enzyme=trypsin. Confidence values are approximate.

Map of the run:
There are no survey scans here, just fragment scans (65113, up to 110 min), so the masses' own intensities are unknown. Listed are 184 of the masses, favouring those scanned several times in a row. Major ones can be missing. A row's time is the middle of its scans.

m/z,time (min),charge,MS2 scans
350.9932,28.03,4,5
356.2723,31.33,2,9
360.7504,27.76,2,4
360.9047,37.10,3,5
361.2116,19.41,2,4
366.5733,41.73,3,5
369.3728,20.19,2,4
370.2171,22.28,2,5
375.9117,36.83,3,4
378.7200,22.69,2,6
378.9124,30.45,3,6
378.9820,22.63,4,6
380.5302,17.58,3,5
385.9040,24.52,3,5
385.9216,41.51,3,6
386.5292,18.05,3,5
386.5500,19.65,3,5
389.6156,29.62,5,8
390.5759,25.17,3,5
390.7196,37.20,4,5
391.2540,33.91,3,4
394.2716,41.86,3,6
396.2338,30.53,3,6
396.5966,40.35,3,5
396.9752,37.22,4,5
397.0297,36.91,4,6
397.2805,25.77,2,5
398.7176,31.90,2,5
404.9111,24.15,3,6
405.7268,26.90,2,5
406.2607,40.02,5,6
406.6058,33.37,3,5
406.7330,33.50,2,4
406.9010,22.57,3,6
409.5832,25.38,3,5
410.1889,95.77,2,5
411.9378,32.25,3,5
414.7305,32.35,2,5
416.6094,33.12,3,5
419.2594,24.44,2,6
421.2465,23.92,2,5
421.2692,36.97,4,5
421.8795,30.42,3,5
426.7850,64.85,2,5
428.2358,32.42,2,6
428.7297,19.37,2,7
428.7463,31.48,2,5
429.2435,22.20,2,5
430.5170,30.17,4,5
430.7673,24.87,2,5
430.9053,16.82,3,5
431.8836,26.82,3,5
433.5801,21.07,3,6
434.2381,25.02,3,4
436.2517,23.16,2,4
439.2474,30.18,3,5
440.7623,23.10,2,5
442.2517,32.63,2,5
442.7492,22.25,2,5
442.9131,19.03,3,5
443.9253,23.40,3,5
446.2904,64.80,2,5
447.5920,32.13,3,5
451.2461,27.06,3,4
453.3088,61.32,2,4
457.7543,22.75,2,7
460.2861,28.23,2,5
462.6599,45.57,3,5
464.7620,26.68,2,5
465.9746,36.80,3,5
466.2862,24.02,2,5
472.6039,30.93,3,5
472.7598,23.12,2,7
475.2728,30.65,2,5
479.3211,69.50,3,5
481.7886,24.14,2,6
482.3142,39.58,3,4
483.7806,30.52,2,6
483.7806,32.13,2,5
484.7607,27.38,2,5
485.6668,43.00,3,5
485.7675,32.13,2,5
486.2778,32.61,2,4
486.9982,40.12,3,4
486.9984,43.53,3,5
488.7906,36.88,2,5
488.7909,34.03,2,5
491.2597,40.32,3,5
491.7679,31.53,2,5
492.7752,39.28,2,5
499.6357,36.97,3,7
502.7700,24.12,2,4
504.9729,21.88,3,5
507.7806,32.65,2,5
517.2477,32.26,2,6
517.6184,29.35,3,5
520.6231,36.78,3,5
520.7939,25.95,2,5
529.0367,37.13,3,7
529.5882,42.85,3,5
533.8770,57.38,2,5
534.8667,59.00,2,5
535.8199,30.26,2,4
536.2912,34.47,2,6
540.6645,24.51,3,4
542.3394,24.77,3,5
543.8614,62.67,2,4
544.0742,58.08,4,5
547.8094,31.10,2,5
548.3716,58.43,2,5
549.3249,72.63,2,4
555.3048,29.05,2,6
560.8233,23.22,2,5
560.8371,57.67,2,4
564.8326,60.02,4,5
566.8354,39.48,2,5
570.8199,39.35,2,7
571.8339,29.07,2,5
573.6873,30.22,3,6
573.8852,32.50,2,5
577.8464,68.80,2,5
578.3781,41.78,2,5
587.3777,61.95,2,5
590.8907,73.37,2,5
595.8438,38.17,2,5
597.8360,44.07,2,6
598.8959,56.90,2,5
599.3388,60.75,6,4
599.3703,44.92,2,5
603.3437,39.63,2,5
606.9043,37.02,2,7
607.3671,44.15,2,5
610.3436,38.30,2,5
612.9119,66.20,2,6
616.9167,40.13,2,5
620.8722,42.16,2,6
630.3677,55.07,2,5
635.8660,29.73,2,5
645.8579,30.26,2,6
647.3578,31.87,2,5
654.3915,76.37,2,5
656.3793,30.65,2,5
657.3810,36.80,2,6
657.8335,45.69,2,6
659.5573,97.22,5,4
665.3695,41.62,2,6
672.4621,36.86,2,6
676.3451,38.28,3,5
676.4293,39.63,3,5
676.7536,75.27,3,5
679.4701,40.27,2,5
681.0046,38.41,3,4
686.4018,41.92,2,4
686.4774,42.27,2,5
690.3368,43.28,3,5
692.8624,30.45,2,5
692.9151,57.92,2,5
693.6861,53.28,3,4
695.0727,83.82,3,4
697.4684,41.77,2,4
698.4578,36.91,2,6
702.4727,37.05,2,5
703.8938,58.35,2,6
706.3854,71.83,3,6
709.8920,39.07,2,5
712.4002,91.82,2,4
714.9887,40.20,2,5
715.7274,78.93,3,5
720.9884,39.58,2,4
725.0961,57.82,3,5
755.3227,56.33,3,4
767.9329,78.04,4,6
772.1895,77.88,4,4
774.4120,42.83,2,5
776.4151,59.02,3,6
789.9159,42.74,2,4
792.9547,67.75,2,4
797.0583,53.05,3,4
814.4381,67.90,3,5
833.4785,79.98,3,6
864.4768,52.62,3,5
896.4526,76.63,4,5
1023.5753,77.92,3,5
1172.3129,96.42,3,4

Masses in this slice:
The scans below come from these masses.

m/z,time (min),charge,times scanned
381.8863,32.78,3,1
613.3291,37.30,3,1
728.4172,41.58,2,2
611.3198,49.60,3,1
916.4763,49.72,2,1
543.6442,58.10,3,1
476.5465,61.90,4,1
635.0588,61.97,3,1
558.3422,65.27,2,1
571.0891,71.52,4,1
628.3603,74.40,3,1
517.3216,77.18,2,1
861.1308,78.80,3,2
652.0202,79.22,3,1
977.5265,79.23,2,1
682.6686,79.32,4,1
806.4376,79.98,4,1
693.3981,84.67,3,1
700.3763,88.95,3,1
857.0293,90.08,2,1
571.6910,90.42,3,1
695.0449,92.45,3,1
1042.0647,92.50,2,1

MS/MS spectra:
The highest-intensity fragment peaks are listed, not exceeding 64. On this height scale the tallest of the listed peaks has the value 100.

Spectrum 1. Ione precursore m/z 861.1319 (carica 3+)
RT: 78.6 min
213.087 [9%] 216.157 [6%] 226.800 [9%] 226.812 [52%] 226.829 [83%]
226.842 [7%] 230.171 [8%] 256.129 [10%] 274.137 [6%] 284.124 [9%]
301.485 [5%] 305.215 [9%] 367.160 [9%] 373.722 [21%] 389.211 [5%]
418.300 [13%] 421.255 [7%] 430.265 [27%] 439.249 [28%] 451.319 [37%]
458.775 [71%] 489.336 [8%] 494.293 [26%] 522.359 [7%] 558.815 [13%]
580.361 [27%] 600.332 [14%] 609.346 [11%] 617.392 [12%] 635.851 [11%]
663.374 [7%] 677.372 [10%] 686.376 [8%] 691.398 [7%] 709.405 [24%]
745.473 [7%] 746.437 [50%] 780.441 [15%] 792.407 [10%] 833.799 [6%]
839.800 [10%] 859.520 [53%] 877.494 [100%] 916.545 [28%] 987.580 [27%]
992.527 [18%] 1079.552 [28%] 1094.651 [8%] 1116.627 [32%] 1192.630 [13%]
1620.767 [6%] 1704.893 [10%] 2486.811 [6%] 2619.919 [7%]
What each peak is:
451.319  y1
580.361  y2
709.405  y3
780.441  y4
877.494  y5
439.249  y5 2+
992.527  y6
1079.552  y7
1192.630  y8
418.300  b1
489.336  b2
617.392  b3
746.437  b4
859.520  b5
916.545  b6
987.580  b7
1116.627  b8
1704.893  b14
691.398  y3-H2O
213.087  internal-DP
256.129  internal-TAT-H2O
274.137  internal-TAT
284.124  internal-DPA
305.215  whole tag
Leading candidate: [TMTpro]-LAQELGAETATLSDPAEEK[TMTpro] 0.99

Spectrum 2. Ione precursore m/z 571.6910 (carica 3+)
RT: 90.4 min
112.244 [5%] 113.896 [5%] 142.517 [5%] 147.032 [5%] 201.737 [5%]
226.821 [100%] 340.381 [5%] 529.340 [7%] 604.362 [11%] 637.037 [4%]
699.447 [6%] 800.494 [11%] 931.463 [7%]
What each peak is:
529.340  y5
699.447  y7
604.362  b3
800.494  b5
Leading candidate: [TMTpro]-ELGPVLTGLIVAAR 0.90

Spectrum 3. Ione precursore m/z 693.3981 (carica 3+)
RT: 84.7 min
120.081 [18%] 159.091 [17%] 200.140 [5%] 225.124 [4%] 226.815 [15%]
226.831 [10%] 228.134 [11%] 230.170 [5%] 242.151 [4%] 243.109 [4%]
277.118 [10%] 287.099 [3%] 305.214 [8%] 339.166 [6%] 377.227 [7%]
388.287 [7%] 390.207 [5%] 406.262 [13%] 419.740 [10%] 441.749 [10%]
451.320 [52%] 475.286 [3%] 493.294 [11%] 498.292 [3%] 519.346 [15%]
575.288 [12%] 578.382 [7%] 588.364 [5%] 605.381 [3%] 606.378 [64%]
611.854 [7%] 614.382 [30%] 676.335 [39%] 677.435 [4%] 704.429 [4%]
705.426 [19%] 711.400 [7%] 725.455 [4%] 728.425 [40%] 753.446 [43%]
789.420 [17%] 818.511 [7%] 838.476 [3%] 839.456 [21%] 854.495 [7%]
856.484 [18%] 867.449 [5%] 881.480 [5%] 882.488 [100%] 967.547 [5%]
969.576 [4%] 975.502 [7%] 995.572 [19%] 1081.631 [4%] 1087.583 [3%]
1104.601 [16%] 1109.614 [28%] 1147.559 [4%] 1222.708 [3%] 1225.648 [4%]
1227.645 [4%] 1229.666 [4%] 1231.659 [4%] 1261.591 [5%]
What each peak is:
451.320  y1
614.382  y2
728.425  y3
856.484  y4
969.576  y5
406.262  b1
493.294  b2
606.378  b3
753.446  b4
882.488  b5
995.572  b6
1109.614  b7
1222.708  b8
711.400  y3-NH3
838.476  y4-H2O
839.456  y4-NH3
475.286  b2-H2O
588.364  b3-H2O
578.382  a3
725.455  a4
854.495  a5
200.140  internal-LN-CO
228.134  internal-LN
242.151  internal-IQ
243.109  internal-QN
277.118  internal-FE
120.081  F immonium
305.214  whole tag
Leading candidate: [TMTpro]-TSLFELNIQNYK[TMTpro] 0.99
Probably mixed in: [TMTpro]-TLWINGDWITGQGASR (3+), giving y4 390.207, b2 519.346, y6 575.288, y7 676.335, b3 705.426, y8 789.420, b4 818.511, y9 975.502, b7 1104.601, y12 1261.591

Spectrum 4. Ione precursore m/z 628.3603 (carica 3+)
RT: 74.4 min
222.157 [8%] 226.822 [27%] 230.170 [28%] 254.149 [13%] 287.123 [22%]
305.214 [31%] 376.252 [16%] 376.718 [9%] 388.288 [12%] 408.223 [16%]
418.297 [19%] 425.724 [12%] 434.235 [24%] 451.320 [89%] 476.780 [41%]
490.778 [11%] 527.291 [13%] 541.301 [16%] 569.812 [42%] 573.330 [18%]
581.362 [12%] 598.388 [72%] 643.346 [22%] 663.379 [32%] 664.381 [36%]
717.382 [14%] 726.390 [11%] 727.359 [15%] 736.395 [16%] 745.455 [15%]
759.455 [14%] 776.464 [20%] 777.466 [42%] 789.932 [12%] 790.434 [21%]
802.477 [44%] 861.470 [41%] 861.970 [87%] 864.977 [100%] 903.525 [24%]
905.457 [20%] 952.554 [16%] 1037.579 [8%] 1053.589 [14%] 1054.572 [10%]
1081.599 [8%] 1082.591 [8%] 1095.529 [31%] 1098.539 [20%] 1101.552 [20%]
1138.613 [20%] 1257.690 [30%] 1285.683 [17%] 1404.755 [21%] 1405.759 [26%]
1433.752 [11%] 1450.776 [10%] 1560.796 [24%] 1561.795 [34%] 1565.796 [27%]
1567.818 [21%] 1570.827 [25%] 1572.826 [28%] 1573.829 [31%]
What each peak is:
451.320  y1
598.388  y2
745.455  y3
802.477  y4
903.525  y5
434.235  b4 2+
490.778  b5 2+
1081.599  b6
541.301  b6 2+
1138.613  b7
569.812  b7 2+
1285.683  b8
643.346  b8 2+
581.362  y2-NH3
1404.755  y9-H2O
573.330  b2-NH3
736.395  b3-NH3
425.724  b4-NH3 2+
1257.690  a8
305.214  whole tag
1405.759  y9-H2O 13C
Leading candidate: [TMTpro]-REYNLTGFFK[TMTpro] 0.99

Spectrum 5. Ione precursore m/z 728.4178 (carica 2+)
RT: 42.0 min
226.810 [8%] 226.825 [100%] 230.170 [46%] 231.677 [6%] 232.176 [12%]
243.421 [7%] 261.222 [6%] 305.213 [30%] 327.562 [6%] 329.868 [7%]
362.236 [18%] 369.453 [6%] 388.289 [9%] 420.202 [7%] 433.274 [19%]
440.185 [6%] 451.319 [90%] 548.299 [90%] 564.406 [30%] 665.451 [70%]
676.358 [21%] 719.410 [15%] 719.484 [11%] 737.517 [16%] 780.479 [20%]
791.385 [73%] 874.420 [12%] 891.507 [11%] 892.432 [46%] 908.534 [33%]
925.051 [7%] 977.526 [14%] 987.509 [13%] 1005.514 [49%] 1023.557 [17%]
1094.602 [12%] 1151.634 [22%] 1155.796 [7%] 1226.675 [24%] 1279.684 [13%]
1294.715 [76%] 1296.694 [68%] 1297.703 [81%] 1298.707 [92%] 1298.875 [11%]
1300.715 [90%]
What each peak is:
451.319  y1
564.406  y2
665.451  y3
780.479  y4
908.534  y5
1023.557  y6
1094.602  y7
362.236  b1
433.274  b2
548.299  b3
676.358  b4
791.385  b5
892.432  b6
1005.514  b7
891.507  y5-NH3
874.420  b6-H2O
987.509  b7-H2O
977.526  a7
719.410  parent-H2O 2+
305.213  whole tag
Leading candidate: [TMTpro]-GADQDTIK[TMTpro] 0.99

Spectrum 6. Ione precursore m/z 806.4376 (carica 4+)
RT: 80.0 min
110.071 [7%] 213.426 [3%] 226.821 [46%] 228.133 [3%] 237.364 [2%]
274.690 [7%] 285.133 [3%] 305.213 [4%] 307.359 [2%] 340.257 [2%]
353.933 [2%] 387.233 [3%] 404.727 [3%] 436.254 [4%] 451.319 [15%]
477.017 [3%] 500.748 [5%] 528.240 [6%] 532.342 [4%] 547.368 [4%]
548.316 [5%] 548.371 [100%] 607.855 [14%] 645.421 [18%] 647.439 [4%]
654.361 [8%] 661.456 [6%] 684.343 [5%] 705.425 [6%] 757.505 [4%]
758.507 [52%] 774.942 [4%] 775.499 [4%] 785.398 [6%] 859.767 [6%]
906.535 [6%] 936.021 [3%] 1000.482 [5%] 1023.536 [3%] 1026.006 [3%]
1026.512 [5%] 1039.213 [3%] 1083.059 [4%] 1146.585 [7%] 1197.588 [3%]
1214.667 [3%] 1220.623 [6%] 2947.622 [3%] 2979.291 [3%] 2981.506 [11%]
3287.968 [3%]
What each peak is:
451.319  y1
548.371  y2
274.690  y2 2+
647.439  y3
436.254  b1
654.361  b3
785.398  b4
1000.482  b6
1026.006  b12 2+
1146.585  b14 2+
110.071  H immonium
305.213  whole tag
1026.512  b12 2+ 13C
Leading candidate: [TMTpro]-MAFMNTPDYK[TMTpro]NEIQFHVPK[TMTpro] 0.99
Probably mixed in: [TMTpro]-VQLIPSSQGAVQMNLPK[TMTpro] (3+), giving b2 532.342, b3 645.421, y3 661.456, b4 758.507, y4 775.499, y5 906.535

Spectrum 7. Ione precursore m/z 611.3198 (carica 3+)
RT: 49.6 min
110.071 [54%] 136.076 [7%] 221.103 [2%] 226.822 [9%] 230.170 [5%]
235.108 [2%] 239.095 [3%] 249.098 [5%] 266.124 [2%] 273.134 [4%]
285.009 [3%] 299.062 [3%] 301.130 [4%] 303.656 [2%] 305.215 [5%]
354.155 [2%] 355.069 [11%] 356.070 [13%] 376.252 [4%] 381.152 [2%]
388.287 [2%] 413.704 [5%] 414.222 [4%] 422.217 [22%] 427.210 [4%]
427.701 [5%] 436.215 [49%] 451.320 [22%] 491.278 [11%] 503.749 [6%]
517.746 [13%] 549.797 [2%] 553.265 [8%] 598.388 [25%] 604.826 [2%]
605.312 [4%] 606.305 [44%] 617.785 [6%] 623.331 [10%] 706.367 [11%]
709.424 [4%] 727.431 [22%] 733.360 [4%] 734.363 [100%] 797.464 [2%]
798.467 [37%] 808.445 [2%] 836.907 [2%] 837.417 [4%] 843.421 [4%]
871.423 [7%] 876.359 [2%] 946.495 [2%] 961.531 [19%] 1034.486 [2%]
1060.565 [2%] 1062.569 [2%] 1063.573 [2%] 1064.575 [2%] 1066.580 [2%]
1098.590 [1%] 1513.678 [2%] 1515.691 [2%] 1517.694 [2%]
What each peak is:
451.320  y1
598.388  y2
727.431  y3
798.467  y4
961.531  y5
1098.590  y6
549.797  y6 2+
376.252  b1
491.278  b2
606.305  b3
734.363  b4
871.423  b5
436.215  b5 2+
1034.486  b6
517.746  b6 2+
553.265  b7 2+
617.785  b8 2+
709.424  y3-H2O
604.826  y7-H2O 2+
427.210  b5-H2O 2+
427.701  b5-NH3 2+
706.367  a4
605.312  parent-H2O 3+
235.108  internal-YA
266.124  internal-QH
273.134  internal-HY-CO
301.130  internal-HY
381.152  internal-DQH
110.071  H immonium
136.076  Y immonium
305.215  whole tag
Leading candidate: [TMTpro]-ADDQHYAEFK[TMTpro] 0.99

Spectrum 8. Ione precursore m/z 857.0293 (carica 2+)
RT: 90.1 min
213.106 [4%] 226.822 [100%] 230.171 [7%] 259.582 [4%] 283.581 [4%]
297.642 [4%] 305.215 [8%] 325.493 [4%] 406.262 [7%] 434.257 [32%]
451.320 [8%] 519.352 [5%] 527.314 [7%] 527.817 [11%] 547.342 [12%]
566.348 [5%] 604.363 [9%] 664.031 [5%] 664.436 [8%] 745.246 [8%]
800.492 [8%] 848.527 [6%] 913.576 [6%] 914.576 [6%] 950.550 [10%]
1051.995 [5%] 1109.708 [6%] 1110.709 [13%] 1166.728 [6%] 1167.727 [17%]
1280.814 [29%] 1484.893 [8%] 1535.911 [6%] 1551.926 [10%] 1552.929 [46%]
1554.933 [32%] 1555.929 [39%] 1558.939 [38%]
What each peak is:
1109.708  y11
1166.728  y12
434.257  b1
547.342  b2
604.363  b3
800.492  b5
913.576  b6
406.262  a1
519.352  a2
848.527  parent-NH3 2+
305.215  whole tag
914.576  b6 13C
Leading candidate: [TMTpro]-ELGPVLTGLIVAAR 0.90

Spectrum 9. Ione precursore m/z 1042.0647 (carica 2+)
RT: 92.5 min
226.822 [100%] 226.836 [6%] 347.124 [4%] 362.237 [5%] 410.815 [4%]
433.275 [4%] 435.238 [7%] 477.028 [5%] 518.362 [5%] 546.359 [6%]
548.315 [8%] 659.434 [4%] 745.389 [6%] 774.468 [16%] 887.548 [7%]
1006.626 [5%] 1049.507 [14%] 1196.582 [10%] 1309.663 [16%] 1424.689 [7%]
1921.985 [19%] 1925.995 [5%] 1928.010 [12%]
What each peak is:
435.238  y3
548.315  y4
1049.507  y9
1196.582  y10
1309.663  y11
1424.689  y12
362.237  b1
433.275  b2
546.359  b3
659.434  b4
774.468  b5
887.548  b6
518.362  a3
Leading candidate: [TMTpro]-GALLDLFPMGSELPYR 0.99

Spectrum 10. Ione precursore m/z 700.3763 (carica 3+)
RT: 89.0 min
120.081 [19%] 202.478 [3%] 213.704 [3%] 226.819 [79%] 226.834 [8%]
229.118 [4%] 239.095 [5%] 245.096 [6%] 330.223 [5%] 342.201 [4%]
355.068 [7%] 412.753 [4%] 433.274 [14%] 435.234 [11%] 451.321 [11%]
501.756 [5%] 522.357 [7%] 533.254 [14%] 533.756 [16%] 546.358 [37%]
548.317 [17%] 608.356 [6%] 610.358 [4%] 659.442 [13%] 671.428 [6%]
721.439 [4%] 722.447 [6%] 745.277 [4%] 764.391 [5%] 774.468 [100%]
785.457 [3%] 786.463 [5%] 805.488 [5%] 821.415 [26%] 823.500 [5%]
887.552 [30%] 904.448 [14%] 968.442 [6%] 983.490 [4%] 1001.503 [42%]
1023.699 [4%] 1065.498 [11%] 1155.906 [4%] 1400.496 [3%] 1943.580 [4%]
Relative to scan 9, this peptide measures about 15.99 Da heavier. Recurring here: scan 9's b2, b3, b4, b5, b6, y3 and y4. Shifted by that mass: scan 9's y9 to 1065.498.
What each peak is:
435.234  y3
548.317  y4
764.391  y6
821.415  y7
968.442  y8
1065.498  y9
533.254  y9 2+
433.274  b2
546.358  b3
659.442  b4
774.468  b5
887.552  b6
904.448  y8-CH4SO
1001.503  y9-CH4SO
229.118  internal-LD
245.096  internal-PM[Oxidation]
342.201  internal-LLD
120.081  F immonium
533.756  y9 2+ 13C
Leading candidate: [TMTpro]-GALLDLFPM[Oxidation]GSELPYR 0.99

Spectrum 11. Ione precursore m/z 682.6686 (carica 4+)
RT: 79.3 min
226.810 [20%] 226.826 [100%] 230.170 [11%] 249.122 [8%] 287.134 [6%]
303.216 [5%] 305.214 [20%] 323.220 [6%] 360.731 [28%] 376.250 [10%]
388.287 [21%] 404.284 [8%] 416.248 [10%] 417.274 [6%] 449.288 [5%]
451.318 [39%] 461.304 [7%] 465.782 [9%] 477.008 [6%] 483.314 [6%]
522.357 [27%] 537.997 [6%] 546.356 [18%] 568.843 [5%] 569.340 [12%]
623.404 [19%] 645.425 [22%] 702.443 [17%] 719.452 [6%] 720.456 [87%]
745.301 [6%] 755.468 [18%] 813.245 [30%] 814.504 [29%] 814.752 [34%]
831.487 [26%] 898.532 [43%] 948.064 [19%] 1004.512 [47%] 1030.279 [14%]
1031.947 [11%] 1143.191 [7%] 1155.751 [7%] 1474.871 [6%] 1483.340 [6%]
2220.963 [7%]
What each peak is:
451.318  y1
522.357  y2
623.404  y3
720.456  y4
360.731  y4 2+
417.274  y5 2+
376.250  b1
546.356  b3
645.425  b4
702.443  b5
831.487  b6
755.468  b9 2+
898.532  b12 2+
948.064  b13 2+
249.122  internal-FT
287.134  internal-TGQ
305.214  whole tag
Leading candidate: [TMTpro]-ALGVGEVK[TMTpro]FTGQVLPTAK[TMTpro] 0.99

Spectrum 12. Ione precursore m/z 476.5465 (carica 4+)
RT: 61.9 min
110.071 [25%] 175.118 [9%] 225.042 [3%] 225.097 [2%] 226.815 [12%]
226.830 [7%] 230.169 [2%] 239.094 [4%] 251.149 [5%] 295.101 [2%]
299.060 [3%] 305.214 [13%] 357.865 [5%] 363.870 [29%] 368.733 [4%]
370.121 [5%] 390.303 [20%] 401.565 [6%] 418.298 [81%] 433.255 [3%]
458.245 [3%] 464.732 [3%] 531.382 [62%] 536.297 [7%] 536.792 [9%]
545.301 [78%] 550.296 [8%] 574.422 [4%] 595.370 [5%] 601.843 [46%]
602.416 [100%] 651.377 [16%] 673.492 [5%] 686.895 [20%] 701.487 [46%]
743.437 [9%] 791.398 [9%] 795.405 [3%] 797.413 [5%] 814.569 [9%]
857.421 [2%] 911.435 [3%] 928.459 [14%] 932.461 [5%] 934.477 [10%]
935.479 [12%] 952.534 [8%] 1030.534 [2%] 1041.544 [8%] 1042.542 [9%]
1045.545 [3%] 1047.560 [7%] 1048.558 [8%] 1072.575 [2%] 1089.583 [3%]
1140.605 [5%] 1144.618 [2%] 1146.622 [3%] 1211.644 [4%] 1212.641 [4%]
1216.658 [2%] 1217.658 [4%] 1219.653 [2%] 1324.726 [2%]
What each peak is:
175.118  y1
368.733  y3 2+
433.255  y4 2+
952.534  y5
545.301  y6 2+
363.870  y6 3+
601.843  y7 2+
401.565  y7 3+
651.377  y8 2+
686.895  y9 2+
743.437  y10 2+
418.298  b1
531.382  b2
602.416  b3
701.487  b4
814.569  b5
1072.575  y6-NH3
536.297  y6-H2O 2+
536.792  y6-NH3 2+
390.303  a1
574.422  a3
673.492  a4
225.097  internal-HS
251.149  internal-IH
110.071  H immonium
305.214  whole tag
Leading candidate: [TMTpro]-IIAVIHSEK[TMTpro]ER 0.99

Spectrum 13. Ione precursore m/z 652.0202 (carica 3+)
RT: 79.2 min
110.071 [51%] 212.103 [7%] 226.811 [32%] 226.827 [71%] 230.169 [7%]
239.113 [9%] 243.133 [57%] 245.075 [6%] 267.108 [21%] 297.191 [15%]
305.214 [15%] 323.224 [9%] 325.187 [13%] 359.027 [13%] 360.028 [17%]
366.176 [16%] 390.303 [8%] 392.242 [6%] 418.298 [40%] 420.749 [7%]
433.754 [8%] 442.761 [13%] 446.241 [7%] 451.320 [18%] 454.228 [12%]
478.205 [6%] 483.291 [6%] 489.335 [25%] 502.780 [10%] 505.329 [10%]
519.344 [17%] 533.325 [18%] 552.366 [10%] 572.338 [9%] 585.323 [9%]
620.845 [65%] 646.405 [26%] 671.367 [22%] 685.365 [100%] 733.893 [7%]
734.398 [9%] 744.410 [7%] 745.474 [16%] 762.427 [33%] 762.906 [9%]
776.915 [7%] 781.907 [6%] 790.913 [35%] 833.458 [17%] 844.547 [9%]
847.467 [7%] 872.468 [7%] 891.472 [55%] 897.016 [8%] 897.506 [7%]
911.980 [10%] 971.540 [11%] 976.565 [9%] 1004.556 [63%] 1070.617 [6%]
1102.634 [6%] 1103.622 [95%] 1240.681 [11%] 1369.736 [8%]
What each peak is:
585.323  y6
418.298  b1
519.344  b2
762.427  b4
891.472  b5
1004.556  b6
1103.622  b7
1240.681  b8
620.845  b8 2+
1369.736  b9
685.365  b9 2+
733.893  b10 2+
790.913  b12 2+
847.467  b13 2+
911.980  b14 2+
243.133  y2-H2O
744.410  b4-H2O
781.907  b12-H2O 2+
390.303  a1
976.565  a6
212.103  internal-PGG
239.113  internal-HE-CO
245.075  internal-DE
267.108  internal-HE
325.187  internal-PGGL
366.176  internal-VHE
454.228  internal-PGGLE
110.071  H immonium
305.214  whole tag
734.398  b10 2+ 13C
Leading candidate: [TMTpro]-ITQDELVHEPGGLEL 0.99

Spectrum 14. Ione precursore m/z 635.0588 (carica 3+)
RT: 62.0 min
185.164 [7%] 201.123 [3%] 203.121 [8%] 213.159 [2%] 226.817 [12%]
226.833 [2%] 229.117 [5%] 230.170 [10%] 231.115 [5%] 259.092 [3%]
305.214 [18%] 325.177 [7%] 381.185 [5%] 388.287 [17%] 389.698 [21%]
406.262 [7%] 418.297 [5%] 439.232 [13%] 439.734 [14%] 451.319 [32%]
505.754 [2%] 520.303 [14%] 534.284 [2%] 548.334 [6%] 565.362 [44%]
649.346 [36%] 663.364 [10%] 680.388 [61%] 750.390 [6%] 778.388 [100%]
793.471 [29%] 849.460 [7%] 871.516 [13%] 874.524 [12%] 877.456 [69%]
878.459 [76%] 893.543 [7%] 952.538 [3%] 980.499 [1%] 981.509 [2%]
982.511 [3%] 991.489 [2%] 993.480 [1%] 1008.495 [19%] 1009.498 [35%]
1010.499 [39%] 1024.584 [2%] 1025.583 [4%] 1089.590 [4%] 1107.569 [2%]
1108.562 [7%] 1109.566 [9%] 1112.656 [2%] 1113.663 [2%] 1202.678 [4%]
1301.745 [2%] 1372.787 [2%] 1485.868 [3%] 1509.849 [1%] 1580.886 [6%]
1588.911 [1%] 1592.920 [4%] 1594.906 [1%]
What each peak is:
952.538  y5
1089.590  y6
1202.678  y7
1301.745  y8
1372.787  y9
1485.868  y10
418.297  b1
305.214  whole tag
Leading candidate: [TMTpro]-IIAVIHSEK[TMTpro]ER 0.90
Probably mixed in: [TMTpro]-TNEEVMVIDNK[TMTpro] (3+), giving y1 451.319, b2 520.303, y2 565.362, b3 649.346, y3 680.388, b4 778.388, y4 793.471, b5 877.456, b6 1008.495, b7 1107.569

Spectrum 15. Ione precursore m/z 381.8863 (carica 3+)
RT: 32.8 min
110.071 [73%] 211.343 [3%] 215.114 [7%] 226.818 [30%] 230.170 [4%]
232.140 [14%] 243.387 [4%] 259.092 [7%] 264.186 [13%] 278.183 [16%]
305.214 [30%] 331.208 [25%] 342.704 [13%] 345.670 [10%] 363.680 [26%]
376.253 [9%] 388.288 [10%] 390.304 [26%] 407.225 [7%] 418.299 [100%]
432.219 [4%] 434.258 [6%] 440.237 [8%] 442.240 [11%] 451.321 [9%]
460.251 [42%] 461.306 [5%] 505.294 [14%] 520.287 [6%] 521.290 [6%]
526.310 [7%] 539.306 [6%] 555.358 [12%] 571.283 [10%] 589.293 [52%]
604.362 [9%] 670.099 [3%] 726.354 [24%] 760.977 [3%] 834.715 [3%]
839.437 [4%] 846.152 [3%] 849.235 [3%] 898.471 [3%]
What each peak is:
232.140  y2
331.208  y3
460.251  y4
589.293  y5
726.354  y6
363.680  y6 2+
418.299  b1
555.358  b2
278.183  b2 2+
342.704  b3 2+
407.225  b4 2+
215.114  y2-NH3
442.240  y4-H2O
571.283  y5-H2O
390.304  a1
259.092  internal-EE
110.071  H immonium
305.214  whole tag
Leading candidate: [TMTpro]-LHEEVGR 0.99

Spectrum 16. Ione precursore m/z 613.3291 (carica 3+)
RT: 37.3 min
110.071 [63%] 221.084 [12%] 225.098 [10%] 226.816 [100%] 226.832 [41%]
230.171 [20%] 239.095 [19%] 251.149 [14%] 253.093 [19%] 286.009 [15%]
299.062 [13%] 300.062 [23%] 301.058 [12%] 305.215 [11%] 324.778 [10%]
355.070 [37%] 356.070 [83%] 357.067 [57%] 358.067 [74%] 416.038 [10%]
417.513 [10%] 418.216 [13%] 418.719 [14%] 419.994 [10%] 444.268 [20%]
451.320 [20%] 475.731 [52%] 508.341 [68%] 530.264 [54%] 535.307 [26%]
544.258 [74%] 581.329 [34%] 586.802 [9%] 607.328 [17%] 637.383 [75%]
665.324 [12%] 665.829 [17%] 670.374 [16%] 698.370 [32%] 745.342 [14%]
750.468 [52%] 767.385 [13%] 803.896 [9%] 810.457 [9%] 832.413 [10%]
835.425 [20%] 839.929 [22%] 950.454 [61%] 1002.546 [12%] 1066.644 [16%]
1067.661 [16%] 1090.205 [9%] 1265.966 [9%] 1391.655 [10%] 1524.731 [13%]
What each peak is:
451.320  y1
508.341  y2
637.383  y3
750.468  y4
444.268  y5 2+
1002.546  y6
535.307  b2
698.370  b3
835.425  b4
418.216  b4 2+
950.454  b5
475.731  b5 2+
544.258  b6 2+
665.324  b8 2+
670.374  a3
225.098  internal-HD-CO
251.149  internal-HL
253.093  internal-HD
110.071  H immonium
305.215  whole tag
418.719  b4 2+ 13C
665.829  b8 2+ 13C
Leading candidate: [TMTpro]-TEYHDHLEGK[TMTpro] at M+1 0.99

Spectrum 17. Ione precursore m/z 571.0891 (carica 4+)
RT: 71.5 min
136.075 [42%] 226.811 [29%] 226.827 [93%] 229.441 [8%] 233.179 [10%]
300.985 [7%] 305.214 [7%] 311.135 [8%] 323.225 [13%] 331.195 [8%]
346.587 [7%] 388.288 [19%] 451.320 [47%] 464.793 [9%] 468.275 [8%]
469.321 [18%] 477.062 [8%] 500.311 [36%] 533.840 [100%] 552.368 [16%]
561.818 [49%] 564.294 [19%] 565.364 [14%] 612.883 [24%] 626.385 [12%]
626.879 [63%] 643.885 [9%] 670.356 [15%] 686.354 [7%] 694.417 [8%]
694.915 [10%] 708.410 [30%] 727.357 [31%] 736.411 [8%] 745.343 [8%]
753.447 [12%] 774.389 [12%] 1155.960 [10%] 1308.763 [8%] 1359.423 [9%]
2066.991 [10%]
What each peak is:
451.320  y1
552.368  y2
753.447  y4
469.321  b3 2+
533.840  b4 2+
626.879  b5 2+
708.410  b6 2+
736.411  y4-NH3
136.075  Y immonium
305.214  whole tag
Leading candidate: [TMTpro]-K[TMTpro]TVEWYLSNTK[TMTpro] 0.99

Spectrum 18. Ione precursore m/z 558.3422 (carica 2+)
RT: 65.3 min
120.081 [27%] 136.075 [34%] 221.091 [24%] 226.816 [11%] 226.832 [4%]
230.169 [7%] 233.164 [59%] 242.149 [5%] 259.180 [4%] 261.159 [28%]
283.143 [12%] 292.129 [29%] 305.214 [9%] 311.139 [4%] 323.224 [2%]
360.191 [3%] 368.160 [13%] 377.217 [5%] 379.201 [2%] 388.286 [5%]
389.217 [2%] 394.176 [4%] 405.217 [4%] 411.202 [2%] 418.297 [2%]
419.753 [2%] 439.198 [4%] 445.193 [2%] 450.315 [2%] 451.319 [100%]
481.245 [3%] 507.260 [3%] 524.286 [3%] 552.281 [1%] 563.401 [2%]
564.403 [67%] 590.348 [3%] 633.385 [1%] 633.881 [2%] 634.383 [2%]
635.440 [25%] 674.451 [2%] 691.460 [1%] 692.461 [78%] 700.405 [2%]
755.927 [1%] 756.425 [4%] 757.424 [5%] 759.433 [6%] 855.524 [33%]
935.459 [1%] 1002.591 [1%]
What each peak is:
451.319  y1
564.403  y2
635.440  y3
692.461  y4
855.524  y5
1002.591  y6
261.159  b2
481.245  b4
552.281  b5
674.451  y4-H2O
419.753  y5-NH3 2+
233.164  a2
524.286  a5
221.091  internal-YG
242.149  internal-GAL
283.143  internal-FY-CO
292.129  internal-YGA
311.139  internal-FY
368.160  internal-FYG
439.198  internal-FYGA
120.081  F immonium
136.075  Y immonium
305.214  whole tag
Leading candidate: LFYGALK[TMTpro] 0.99

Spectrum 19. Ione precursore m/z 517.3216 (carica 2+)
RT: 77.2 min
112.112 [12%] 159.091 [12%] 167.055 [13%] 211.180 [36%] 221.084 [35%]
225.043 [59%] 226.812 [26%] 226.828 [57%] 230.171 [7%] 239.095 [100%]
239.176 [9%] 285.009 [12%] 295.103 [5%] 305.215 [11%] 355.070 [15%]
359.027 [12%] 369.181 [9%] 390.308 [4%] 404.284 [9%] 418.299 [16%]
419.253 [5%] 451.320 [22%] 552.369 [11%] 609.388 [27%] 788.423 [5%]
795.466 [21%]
What each peak is: no assignments
Leading candidate: not identified

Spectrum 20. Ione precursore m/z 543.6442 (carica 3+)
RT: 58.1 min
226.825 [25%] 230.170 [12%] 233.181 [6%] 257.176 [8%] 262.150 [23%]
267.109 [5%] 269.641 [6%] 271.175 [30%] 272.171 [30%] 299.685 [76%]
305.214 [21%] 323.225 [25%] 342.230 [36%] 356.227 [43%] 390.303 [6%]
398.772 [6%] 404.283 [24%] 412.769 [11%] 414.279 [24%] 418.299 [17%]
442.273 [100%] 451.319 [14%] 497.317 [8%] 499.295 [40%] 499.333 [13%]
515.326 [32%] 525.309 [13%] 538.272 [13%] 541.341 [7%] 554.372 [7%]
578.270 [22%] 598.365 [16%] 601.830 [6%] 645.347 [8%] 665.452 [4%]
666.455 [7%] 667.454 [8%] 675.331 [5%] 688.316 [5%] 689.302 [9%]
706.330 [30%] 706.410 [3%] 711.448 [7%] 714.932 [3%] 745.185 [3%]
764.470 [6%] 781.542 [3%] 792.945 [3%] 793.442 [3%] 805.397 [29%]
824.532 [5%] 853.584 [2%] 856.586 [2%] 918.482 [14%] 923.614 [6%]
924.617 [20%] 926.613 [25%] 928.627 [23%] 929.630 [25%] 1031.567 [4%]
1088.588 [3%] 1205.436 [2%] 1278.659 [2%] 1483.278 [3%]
What each peak is:
578.270  y5
706.330  y6
805.397  y7
918.482  y8
1031.567  y9
1088.588  y10
404.283  b1
541.341  b2
271.175  b2 2+
598.365  b3
299.685  b3 2+
711.448  b4
356.227  b4 2+
824.532  b5
412.769  b5 2+
688.316  y6-H2O
689.302  y6-NH3
305.214  whole tag
Leading candidate: [TMTpro]-VHGLLVQSMANR 0.99

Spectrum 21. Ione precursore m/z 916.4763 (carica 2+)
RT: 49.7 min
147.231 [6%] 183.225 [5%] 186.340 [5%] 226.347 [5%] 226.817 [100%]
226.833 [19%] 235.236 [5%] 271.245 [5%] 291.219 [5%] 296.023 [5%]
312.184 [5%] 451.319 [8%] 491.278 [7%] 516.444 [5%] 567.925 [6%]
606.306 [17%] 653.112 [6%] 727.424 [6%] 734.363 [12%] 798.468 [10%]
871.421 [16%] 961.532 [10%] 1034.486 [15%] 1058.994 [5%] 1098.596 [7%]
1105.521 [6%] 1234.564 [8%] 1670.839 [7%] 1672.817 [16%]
Same neutral mass as scan 7, at another charge and at about the same time. Recurring here: that scan's b4, b5, b6, y1, y3, y4, y5 and y6.
What each peak is:
451.319  y1
727.424  y3
798.468  y4
961.532  y5
1098.596  y6
491.278  b2
606.306  b3
734.363  b4
871.421  b5
1034.486  b6
1105.521  b7
1234.564  b8
Leading candidate: [TMTpro]-ADDQHYAEFK[TMTpro] 0.99

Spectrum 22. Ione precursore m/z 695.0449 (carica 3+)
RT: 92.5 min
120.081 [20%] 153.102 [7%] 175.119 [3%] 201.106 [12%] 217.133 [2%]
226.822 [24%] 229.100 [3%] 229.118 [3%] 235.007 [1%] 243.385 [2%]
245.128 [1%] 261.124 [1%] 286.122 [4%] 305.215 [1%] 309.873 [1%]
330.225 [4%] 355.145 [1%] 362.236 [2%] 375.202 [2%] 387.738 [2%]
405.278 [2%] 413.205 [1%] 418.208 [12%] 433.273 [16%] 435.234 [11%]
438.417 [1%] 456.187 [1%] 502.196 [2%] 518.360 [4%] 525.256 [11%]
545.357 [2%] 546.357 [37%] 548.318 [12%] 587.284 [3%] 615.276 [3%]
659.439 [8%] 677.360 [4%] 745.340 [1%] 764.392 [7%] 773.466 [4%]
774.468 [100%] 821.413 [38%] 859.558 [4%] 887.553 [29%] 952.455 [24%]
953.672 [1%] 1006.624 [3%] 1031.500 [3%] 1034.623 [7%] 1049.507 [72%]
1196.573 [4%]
Same neutral mass as scan 9, at another charge and at about the same time. Shared peaks include scan 9's b3, b4, b5, b6, y3, y4, y9 and y10.
What each peak is:
175.119  y1
435.234  y3
548.318  y4
677.360  y5
764.392  y6
821.413  y7
952.455  y8
1049.507  y9
525.256  y9 2+
1196.573  y10
362.236  b1
433.273  b2
546.357  b3
659.439  b4
774.468  b5
887.553  b6
1034.623  b7
418.208  y3-NH3
1031.500  y9-H2O
405.278  a2
518.360  a3
859.558  a6
1006.624  a7
201.106  internal-PM-CO
217.133  internal-FP-CO
229.100  internal-PM
229.118  internal-LD
245.128  internal-FP
261.124  internal-PY
286.122  internal-PMG
502.196  internal-PMGSE
615.276  internal-PMGSEL
120.081  F immonium
305.215  whole tag
Leading candidate: [TMTpro]-GALLDLFPMGSELPYR 0.99

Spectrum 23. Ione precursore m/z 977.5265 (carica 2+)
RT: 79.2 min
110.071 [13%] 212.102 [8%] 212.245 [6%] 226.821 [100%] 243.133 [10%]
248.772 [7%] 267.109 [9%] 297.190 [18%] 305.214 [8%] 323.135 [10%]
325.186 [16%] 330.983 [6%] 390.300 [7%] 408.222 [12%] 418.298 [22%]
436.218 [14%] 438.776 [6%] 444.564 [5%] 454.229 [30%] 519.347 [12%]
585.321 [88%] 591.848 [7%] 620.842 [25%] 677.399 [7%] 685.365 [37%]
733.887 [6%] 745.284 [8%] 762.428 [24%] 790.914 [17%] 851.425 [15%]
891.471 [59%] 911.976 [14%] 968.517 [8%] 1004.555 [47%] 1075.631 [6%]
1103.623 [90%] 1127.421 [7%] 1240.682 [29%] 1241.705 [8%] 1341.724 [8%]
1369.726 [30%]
The same neutral mass as scan 13, in a different charge state and at about the same time. Shared peaks include scan 13's b8, b8 2+, b9, b9 2+, b10 2+, b12 2+, b14 2+ and y6.
What each peak is:
585.321  y6
851.425  y8
418.298  b1
519.347  b2
762.428  b4
891.471  b5
1004.555  b6
1103.623  b7
1240.682  b8
620.842  b8 2+
1369.726  b9
685.365  b9 2+
733.887  b10 2+
790.914  b12 2+
911.976  b14 2+
243.133  y2-H2O
390.300  a1
1075.631  a7
1341.724  a9
968.517  parent-H2O 2+
212.102  internal-PGG
267.109  internal-HE
325.186  internal-PGGL
454.229  internal-PGGLE
110.071  H immonium
305.214  whole tag
Leading candidate: [TMTpro]-ITQDELVHEPGGLEL 0.99

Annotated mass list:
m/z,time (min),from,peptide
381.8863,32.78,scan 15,[TMTpro]-LHEEVGR
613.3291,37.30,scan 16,[TMTpro]-TEYHDHLEGK[TMTpro] at M+1
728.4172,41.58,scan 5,[TMTpro]-GADQDTIK[TMTpro]
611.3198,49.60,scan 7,[TMTpro]-ADDQHYAEFK[TMTpro]
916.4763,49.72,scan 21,[TMTpro]-ADDQHYAEFK[TMTpro]
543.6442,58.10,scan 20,[TMTpro]-VHGLLVQSMANR
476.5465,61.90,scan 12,[TMTpro]-IIAVIHSEK[TMTpro]ER
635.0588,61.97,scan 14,[TMTpro]-IIAVIHSEK[TMTpro]ER
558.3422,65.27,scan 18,LFYGALK[TMTpro]
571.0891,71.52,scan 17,[TMTpro]-K[TMTpro]TVEWYLSNTK[TMTpro]
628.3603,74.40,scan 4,[TMTpro]-REYNLTGFFK[TMTpro]
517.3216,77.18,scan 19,unlabelled
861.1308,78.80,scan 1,[TMTpro]-LAQELGAETATLSDPAEEK[TMTpro]
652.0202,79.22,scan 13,[TMTpro]-ITQDELVHEPGGLEL
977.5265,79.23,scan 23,[TMTpro]-ITQDELVHEPGGLEL
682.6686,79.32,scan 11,[TMTpro]-ALGVGEVK[TMTpro]FTGQVLPTAK[TMTpro]
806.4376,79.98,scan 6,[TMTpro]-MAFMNTPDYK[TMTpro]NEIQFHVPK[TMTpro]
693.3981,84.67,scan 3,[TMTpro]-TSLFELNIQNYK[TMTpro]
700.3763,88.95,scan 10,[TMTpro]-GALLDLFPM[Oxidation]GSELPYR
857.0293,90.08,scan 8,[TMTpro]-ELGPVLTGLIVAAR
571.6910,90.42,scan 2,[TMTpro]-ELGPVLTGLIVAAR
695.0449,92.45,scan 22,[TMTpro]-GALLDLFPMGSELPYR
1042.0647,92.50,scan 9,[TMTpro]-GALLDLFPMGSELPYR